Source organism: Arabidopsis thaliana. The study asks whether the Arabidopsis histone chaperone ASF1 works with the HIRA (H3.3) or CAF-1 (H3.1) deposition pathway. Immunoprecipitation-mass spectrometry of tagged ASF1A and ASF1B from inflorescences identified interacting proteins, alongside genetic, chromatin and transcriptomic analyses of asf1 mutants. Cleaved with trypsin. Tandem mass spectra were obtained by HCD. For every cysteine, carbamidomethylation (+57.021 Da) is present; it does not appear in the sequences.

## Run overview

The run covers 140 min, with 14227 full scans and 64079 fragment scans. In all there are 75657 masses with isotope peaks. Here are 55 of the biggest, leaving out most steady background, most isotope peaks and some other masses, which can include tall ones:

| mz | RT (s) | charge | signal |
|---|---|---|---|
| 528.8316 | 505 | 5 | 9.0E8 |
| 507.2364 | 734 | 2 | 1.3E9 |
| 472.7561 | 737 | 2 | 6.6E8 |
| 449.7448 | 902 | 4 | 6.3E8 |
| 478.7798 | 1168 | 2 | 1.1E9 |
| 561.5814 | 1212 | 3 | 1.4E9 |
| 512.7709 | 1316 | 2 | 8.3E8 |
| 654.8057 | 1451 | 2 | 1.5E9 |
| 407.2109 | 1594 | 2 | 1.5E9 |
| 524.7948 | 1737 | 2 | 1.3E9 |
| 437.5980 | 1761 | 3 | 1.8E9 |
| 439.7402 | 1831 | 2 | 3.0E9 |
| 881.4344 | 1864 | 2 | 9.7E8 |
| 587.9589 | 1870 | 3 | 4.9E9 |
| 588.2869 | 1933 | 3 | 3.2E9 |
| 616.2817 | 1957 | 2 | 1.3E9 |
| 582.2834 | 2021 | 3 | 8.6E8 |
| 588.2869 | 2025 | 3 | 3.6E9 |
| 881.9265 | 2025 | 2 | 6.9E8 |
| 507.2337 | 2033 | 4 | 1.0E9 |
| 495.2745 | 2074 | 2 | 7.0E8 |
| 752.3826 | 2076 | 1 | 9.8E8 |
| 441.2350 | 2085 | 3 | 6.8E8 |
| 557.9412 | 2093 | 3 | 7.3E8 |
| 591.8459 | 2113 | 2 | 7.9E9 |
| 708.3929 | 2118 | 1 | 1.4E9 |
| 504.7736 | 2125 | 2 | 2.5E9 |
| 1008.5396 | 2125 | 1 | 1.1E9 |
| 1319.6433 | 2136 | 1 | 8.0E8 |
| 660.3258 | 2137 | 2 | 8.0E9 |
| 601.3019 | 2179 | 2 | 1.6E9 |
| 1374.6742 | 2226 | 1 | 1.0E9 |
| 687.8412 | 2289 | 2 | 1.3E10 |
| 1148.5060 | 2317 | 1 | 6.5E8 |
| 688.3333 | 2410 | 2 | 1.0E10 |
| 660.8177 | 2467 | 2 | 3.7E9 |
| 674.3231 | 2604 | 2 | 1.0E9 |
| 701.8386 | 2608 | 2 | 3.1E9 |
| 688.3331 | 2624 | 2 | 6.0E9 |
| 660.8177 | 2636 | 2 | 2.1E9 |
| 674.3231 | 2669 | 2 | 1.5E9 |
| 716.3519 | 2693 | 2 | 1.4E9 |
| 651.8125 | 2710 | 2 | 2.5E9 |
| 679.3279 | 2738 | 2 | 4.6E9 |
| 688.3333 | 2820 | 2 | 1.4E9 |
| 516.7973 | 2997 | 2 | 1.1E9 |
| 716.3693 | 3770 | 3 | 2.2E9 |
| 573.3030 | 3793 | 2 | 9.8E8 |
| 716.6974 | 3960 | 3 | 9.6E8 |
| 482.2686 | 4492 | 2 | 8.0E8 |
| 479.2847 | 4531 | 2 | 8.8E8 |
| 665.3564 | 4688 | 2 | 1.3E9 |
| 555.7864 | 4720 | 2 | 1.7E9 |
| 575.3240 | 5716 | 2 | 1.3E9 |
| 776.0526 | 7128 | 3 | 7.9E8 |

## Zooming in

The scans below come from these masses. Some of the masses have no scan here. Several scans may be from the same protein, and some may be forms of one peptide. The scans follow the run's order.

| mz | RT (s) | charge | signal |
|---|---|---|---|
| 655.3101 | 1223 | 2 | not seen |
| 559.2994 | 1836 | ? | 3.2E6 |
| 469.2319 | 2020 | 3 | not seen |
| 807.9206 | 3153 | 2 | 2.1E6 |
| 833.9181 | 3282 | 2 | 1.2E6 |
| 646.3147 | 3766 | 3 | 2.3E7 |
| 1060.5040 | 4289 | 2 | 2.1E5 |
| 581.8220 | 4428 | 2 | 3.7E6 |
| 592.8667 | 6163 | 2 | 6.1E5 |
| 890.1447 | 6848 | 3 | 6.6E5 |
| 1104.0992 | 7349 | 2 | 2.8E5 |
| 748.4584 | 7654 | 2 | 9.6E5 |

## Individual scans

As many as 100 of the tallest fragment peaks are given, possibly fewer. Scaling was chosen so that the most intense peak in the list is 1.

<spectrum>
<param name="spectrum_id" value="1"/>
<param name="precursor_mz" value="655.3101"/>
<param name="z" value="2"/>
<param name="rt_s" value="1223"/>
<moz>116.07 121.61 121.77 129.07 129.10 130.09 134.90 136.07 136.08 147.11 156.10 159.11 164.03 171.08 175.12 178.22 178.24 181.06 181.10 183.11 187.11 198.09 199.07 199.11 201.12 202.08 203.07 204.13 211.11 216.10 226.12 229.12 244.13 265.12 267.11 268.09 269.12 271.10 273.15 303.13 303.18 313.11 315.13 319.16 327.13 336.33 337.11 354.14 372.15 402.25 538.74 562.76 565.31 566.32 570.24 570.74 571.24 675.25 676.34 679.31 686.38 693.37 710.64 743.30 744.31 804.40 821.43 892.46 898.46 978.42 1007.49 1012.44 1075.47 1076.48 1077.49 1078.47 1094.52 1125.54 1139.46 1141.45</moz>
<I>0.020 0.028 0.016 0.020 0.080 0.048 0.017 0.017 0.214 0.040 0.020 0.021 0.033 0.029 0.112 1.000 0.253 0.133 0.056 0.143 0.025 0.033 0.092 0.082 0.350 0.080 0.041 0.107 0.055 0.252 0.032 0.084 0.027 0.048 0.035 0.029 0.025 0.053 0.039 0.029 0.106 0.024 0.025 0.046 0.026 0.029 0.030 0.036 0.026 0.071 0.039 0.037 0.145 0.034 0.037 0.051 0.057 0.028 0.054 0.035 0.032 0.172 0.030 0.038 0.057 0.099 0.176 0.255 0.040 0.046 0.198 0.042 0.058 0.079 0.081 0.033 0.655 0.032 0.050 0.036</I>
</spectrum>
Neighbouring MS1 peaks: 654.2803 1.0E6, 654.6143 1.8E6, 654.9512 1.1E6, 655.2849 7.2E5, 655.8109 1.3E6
Plausible peptides:
  SQSDAQQYVQR (99%)
From: DEAD-box ATP-dependent RNA helicase 6 (RH6, Q94BV4)
Annotated peaks:
1094.52 → y9
892.46 → y7
216.10 → b2
136.08 → imm Y
1007.49 → y8
821.43 → y6
693.37 → y5
565.31 → y4
175.12 → y1
303.18 → y2
804.40 → y6-NH3
199.07 → b2-NH3
1077.49 → y9-NH3
402.25 → y3
676.34 → y5-NH3
198.09 → b2-H2O
303.13 → b3
315.13 → internal-DAQ

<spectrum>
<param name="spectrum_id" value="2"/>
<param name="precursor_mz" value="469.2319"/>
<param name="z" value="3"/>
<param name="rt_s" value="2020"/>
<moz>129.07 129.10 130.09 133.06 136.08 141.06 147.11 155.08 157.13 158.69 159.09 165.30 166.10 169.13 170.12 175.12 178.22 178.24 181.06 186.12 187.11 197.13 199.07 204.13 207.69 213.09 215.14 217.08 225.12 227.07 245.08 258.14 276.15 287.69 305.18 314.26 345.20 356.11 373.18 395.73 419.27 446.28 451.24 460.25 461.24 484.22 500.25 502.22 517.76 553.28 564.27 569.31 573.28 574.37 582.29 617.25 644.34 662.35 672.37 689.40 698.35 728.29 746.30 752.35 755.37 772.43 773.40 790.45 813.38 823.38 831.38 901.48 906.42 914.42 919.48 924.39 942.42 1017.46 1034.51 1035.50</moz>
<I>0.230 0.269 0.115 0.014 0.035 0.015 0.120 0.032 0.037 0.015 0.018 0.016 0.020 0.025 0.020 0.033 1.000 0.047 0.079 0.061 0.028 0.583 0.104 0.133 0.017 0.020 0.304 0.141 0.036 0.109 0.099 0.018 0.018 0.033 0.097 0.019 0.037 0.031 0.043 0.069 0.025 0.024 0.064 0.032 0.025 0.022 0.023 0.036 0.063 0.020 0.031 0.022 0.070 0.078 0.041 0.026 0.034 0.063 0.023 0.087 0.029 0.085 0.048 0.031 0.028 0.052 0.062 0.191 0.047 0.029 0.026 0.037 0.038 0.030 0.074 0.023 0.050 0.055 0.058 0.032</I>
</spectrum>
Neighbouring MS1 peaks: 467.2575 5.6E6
Plausible peptides:
  EIEDETDRITGK (99%)
From: Phragmoplastin DRP1C (DRP1C, Q8LF21) (or a close relative)
Annotated peaks:
215.14 → a2
129.10 → y1-H2O
790.45 → y7
204.13 → y2
147.11 → y1
130.09 → y1-NH3
305.18 → y3
689.40 → y6
574.37 → y5
919.48 → y8
573.28 → y10-H2O^2+
395.73 → y7^2+
451.24 → y8-H2O^2+
517.76 → y9^2+
773.40 → y7-NH3
186.12 → y2-H2O
1034.51 → y9
772.43 → y7-H2O
582.29 → y10^2+
901.48 → y8-H2O
345.20 → y6^2+
225.12 → b2-H2O
287.69 → y5^2+
460.25 → y8^2+
187.11 → y2-NH3
672.37 → y6-NH3

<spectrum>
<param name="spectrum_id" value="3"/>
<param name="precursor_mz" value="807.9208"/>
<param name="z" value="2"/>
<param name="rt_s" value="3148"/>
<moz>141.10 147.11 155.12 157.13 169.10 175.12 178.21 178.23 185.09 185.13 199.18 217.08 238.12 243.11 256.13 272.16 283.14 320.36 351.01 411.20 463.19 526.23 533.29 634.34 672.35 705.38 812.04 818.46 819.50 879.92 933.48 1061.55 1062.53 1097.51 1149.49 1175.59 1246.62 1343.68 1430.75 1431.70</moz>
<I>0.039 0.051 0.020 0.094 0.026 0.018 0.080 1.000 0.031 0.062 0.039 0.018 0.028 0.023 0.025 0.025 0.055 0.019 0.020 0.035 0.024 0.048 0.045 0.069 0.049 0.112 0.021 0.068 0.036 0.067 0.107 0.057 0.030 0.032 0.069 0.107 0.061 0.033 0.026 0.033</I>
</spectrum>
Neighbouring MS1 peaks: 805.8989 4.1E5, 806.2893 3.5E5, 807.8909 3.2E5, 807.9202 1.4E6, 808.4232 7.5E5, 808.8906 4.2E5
Plausible peptides:
  AISPANQDIATSDAIK (65%)
  AISPANQDLATSDAIK (35%)
Mass alone cannot separate the I and L versions.
From: Phragmoplastin DRP1C (DRP1C, Q8LF21) (or a close relative)
Annotated peaks for the first candidate:
705.38 → y7
1175.59 → y11
933.48 → y9
157.13 → a2
634.34 → y6
818.46 → y8
185.13 → b2
1246.62 → y12
1061.55 → y10
283.14 → internal-PAN
147.11 → y1
672.35 → y13^2+
526.23 → internal-PANQD
533.29 → y5
411.20 → internal-PANQ
1343.68 → y13
238.12 → internal-SPA-H2O
256.13 → internal-SPA
272.16 → b3

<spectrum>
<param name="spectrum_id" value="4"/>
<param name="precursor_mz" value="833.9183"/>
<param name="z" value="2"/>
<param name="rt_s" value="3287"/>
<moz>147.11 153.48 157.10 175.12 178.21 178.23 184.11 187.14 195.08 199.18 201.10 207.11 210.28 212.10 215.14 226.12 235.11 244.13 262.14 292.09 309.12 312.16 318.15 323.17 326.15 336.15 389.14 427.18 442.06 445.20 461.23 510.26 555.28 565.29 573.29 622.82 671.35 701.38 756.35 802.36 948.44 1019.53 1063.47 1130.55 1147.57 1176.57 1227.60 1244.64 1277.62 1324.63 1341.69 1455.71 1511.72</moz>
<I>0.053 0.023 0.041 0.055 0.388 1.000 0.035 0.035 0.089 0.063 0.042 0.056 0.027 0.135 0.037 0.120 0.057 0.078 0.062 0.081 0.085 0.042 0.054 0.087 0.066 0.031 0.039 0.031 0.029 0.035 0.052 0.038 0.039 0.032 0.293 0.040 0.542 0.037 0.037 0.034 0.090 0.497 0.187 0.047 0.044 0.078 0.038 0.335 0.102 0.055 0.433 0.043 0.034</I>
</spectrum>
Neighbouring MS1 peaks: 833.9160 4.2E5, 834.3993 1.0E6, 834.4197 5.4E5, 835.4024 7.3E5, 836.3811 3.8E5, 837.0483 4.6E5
Plausible peptides:
  NPNPPQPQQYLQSR (99%)
From: DEAD-box ATP-dependent RNA helicase 6 (RH6, Q94BV4)
Annotated peaks:
671.35 → y11^2+
1019.53 → y8
1341.69 → y11
1244.64 → y10
212.10 → b2
226.12 → internal-PQ
1277.62 → b11
195.08 → b2-NH3
323.17 → internal-PPQ
309.12 → b3-NH3
326.15 → b3
175.12 → y1
1130.55 → y9-NH3
1147.57 → y9
1455.71 → y12
622.82 → y10^2+
1227.60 → y10-NH3
510.26 → y8^2+
184.11 → a2
565.29 → y9-H2O^2+
Probable second peptide in the scan: GVSFTIDCSKPVDDK (2+, m/z 834.40): y1 147.11, b2 157.10, b3 244.13, y2 262.14, y5 573.29, y6 701.38, y8 948.44, y9 1063.47

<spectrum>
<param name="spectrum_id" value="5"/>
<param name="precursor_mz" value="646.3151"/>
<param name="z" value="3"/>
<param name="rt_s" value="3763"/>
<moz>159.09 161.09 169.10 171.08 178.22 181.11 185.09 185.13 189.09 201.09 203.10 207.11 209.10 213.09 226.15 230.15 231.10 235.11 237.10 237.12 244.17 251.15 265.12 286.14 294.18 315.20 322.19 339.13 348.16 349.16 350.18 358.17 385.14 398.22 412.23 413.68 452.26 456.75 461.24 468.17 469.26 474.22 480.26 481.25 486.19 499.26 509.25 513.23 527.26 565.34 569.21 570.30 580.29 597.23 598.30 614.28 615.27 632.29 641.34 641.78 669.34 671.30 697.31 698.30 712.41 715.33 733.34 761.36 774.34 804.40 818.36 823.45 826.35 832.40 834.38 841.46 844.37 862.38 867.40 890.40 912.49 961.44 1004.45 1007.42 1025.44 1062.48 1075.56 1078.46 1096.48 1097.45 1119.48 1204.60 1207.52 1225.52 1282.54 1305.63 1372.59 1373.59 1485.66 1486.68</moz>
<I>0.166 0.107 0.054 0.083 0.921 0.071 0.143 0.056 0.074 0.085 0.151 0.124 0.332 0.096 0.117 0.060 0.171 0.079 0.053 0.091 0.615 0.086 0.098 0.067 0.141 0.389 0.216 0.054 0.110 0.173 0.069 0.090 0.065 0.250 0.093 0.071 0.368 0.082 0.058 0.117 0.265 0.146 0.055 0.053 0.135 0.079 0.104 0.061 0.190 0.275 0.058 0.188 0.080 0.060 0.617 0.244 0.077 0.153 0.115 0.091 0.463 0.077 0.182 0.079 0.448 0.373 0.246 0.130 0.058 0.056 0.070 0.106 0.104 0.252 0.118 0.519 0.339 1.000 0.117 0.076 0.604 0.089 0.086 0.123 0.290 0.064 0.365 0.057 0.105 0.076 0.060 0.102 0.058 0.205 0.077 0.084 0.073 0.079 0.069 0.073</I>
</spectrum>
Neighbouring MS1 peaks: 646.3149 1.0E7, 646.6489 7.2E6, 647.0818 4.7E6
Plausible peptides:
  KTEDGTTEYAEFLHAPK (99%)
From: Phragmoplastin DRP1C (DRP1C, Q8LF21)
Annotated peaks:
862.38 → b8
244.17 → y2
912.49 → y8
841.46 → y7
712.41 → y6
315.20 → y3
715.33 → b7-H2O
452.26 → y4
1075.56 → y9
844.37 → b8-H2O
209.10 → internal-HA
1025.44 → b9
565.34 → y5
469.26 → internal-FLHA
398.22 → internal-FLH
733.34 → b7
614.28 → b6-H2O
322.19 → internal-LHA
1225.52 → b11
527.26 → internal-EFLH
231.10 → internal-TE
632.29 → b6
203.10 → internal-TT
474.22 → b4
185.09 → internal-TT-H2O
207.11 → internal-YA-CO
1007.42 → b9-H2O
834.38 → a8
226.15 → y2-H2O
348.16 → internal-AEF
823.45 → y7-H2O
1096.48 → b10
1204.60 → y10
213.09 → internal-TE-H2O
412.23 → y7-H2O^2+
358.17 → b7-H2O^2+
251.15 → internal-LH
201.09 → internal-AE
456.75 → y8^2+
1373.59 → b12 isotope
235.11 → internal-YA
1372.59 → b12
181.11 → internal-HA-CO
1485.66 → b13
513.23 → b9^2+
230.15 → b2
461.24 → internal-AEFL
1078.46 → b10-H2O
169.10 → internal-AP

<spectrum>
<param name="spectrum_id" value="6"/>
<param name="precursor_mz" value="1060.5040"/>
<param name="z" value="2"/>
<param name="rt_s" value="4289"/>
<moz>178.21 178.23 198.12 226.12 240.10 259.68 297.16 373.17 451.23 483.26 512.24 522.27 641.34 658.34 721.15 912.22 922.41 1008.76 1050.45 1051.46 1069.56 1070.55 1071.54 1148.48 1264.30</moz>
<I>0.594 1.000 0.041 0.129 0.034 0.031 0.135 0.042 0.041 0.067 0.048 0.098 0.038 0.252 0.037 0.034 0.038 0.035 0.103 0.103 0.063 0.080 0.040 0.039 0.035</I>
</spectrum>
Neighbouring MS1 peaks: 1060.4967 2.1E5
Plausible peptides: no peptide assigned

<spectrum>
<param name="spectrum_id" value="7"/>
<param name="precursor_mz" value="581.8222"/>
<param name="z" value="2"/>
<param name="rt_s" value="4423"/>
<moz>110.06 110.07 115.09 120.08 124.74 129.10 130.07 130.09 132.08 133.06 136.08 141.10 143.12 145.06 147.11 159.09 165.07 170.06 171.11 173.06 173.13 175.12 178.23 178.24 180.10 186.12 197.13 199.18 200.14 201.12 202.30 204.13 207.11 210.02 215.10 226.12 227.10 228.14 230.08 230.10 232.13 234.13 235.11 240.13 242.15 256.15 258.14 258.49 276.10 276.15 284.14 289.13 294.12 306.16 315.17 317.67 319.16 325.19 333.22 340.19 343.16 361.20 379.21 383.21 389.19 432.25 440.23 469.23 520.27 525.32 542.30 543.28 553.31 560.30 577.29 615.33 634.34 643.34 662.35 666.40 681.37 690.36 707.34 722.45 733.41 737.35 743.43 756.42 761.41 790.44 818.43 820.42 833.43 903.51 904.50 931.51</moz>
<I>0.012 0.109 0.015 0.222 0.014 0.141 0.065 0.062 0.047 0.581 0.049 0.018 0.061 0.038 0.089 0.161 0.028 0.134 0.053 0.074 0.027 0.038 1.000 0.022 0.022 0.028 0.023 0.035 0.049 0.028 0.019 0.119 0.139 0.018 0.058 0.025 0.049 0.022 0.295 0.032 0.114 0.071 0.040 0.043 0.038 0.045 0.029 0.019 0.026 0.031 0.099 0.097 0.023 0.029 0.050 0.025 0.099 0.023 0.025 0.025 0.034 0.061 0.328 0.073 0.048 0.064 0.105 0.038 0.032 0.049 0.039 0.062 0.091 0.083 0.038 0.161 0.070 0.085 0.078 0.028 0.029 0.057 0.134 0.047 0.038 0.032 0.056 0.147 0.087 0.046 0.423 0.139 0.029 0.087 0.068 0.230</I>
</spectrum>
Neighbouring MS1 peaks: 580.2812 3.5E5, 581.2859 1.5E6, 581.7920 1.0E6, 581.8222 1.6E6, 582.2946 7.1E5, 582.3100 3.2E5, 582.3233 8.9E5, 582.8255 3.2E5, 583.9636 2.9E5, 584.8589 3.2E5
Plausible peptides:
  LQHPWVGIVN (99%)
From: Phragmoplastin DRP1C (DRP1C, Q8LF21) (or a close relative)
Annotated peaks:
133.06 → y1
818.43 → b7
379.21 → b3
931.51 → b8
159.09 → imm W
232.13 → y2
110.07 → imm H
440.23 → internal-PWVG
553.31 → internal-PWVGI
761.41 → b6
383.21 → internal-PWV
361.20 → b3-H2O
215.10 → y2-NH3
790.44 → a7
242.15 → b2
733.41 → a6
520.27 → internal-HPWV

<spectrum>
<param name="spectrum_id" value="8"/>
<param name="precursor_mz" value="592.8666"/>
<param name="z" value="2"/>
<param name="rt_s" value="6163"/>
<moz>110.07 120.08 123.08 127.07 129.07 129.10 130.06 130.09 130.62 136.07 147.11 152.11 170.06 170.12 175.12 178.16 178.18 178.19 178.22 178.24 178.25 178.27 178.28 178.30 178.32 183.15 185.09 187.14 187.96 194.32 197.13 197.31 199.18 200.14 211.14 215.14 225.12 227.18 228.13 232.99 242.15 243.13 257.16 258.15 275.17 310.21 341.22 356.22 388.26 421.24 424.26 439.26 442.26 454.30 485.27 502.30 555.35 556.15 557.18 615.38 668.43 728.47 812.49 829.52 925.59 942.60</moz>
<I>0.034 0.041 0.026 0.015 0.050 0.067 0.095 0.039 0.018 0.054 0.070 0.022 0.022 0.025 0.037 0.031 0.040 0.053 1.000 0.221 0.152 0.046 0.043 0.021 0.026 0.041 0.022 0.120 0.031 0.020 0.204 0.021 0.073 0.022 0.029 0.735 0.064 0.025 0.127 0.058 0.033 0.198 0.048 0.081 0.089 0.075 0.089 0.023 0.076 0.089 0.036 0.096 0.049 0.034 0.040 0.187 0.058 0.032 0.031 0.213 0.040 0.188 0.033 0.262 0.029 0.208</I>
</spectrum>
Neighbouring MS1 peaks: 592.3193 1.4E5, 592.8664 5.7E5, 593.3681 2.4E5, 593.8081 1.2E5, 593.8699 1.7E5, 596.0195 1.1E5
Plausible peptides:
  EILTLLNLQK (99%)
From: SWR1-complex protein 4 (SWC4, Q8VZL6)
Annotated peaks:
215.14 → a2
829.52 → y7
615.38 → y5
942.60 → y8
243.13 → b2
728.47 → y6
502.30 → y4
228.13 → internal-LN
439.26 → b4-H2O
341.22 → internal-LLN
275.17 → y2
258.15 → y2-NH3
388.26 → y3
199.18 → internal-IL-CO
147.11 → y1
129.10 → y1-H2O
225.12 → b2-H2O
442.26 → internal-TLLN
257.16 → y2-H2O
485.27 → y4-NH3
130.09 → y1-NH3
454.30 → internal-LLNL
242.15 → internal-LQ
812.49 → y7-NH3
227.18 → internal-IL
356.22 → b3
200.14 → internal-LN-CO

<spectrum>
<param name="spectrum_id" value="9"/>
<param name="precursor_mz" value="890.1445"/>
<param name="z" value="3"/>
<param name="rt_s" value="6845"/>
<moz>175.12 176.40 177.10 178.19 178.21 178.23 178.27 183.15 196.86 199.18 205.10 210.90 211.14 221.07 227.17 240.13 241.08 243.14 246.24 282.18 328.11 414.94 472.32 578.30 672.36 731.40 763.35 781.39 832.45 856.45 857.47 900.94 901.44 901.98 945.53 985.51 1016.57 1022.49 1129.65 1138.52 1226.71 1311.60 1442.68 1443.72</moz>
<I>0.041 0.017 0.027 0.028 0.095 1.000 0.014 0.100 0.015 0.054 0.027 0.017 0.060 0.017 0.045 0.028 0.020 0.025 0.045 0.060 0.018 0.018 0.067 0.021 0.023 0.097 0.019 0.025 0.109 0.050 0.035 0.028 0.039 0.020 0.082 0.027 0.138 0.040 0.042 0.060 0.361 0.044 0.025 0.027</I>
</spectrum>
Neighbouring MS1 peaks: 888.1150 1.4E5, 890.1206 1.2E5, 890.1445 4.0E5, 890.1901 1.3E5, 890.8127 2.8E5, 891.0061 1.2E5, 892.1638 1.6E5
Plausible peptides:
  GFEKPSPIQEESIPIALTGSDILAR (90%)
From: DEAD-box ATP-dependent RNA helicase 6 (RH6, Q94BV4) (or a close relative)
Annotated peaks:
1226.71 → y12
1016.57 → y10
832.45 → y8
731.40 → y7
945.53 → y9
472.32 → y4
282.18 → internal-PIA
856.45 → b8
1311.60 → b12-H2O
1129.65 → y11
175.12 → y1
205.10 → b2
177.10 → a2

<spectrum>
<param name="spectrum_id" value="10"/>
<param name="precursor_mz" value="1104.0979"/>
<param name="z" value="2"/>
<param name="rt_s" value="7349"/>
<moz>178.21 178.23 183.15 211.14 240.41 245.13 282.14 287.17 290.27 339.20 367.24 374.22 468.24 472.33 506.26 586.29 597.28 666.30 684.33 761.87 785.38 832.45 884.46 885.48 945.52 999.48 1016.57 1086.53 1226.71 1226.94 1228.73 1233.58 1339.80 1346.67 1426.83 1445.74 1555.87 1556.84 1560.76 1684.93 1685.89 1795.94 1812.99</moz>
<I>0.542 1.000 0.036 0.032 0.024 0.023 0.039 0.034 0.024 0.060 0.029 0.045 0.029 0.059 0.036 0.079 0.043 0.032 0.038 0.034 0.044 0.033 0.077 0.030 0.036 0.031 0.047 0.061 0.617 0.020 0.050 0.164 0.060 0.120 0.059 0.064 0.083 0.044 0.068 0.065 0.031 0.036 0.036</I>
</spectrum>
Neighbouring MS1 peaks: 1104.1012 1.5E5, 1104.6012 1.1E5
Against scan 9, the neutral mass is about 461.23 Da lighter. Recurring here: that scan's y4, y8, y9, y10 and y12.
Plausible peptides:
  PSPIQEESIPIALTGSDILAR (99%)
From: DEAD-box ATP-dependent RNA helicase 6 (RH6, Q94BV4) (or a close relative)
Annotated peaks:
1226.71 → y12
1555.87 → y15
1684.93 → y16
339.20 → internal-PIQ
1339.80 → y13
472.33 → y4
1426.83 → y14
1016.57 → y10
597.28 → internal-PIQEE
282.14 → b3
945.52 → y9
1795.94 → y17-NH3
1812.99 → y17
506.26 → b5-NH3
832.45 → y8
468.24 → internal-PIQE

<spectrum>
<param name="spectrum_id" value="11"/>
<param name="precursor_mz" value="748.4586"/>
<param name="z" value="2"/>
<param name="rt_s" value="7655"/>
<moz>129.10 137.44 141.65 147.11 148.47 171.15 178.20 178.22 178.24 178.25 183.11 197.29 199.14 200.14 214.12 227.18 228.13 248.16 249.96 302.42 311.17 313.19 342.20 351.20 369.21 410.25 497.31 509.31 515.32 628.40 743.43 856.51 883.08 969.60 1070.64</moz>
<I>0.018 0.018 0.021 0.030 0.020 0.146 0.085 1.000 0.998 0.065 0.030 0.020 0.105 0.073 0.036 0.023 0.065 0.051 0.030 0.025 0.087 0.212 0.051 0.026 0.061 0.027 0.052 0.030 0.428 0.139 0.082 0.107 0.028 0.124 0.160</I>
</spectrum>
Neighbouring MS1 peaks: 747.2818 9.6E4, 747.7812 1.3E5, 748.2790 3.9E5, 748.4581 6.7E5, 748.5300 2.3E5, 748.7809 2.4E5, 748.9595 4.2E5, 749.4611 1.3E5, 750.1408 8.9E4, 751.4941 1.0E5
Plausible peptides:
  VVNLTLIDLPGLTK (99%)
From: Phragmoplastin DRP1C (DRP1C, Q8LF21) (or a close relative)
Annotated peaks:
515.32 → y5
313.19 → b3
1070.64 → y10
171.15 → a2
628.40 → y6
969.60 → y9
856.51 → y8
199.14 → b2
743.43 → y7
369.21 → internal-PGLT
497.31 → y5-H2O
248.16 → y2
342.20 → internal-LID
509.31 → b5-H2O
147.11 → y1
129.10 → y1-H2O

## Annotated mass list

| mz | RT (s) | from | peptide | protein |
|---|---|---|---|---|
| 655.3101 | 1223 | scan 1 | SQSDAQQYVQR | RH6 |
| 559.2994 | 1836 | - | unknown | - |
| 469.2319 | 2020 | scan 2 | EIEDETDRITGK | DRP1C (or a close relative) |
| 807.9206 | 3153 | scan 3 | AISPANQDIATSDAIK (I or L uncertain) | DRP1C (or a close relative) |
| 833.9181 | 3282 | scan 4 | NPNPPQPQQYLQSR | RH6 |
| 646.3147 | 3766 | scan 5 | KTEDGTTEYAEFLHAPK | DRP1C |
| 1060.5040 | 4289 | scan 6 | unknown | - |
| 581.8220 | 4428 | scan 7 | LQHPWVGIVN | DRP1C (or a close relative) |
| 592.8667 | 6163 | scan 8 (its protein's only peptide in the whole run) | EILTLLNLQK | SWC4 (rests on one peptide) |
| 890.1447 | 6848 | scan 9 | GFEKPSPIQEESIPIALTGSDILAR | RH6 (or a close relative) |
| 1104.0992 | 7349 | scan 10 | PSPIQEESIPIALTGSDILAR | RH6 (or a close relative) |
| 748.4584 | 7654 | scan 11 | VVNLTLIDLPGLTK | DRP1C (or a close relative) |

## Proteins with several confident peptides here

- Scans 1, 4, 9 and 10: 4 peptides of DEAD-box ATP-dependent RNA helicase 6 (RH6, Q94BV4). These scans cover residues 30-43, 60-70 and 173-197 of its 528 residues. 2 of the peptides could also come from a close relative.
- Scans 2, 3, 5, 7 and 11: 5 peptides of Phragmoplastin DRP1C (DRP1C, Q8LF21). These scans cover residues 79-95, 107-118, 136-149, 180-195 and 234-243 of its 614 residues. 4 of the peptides could also come from a close relative.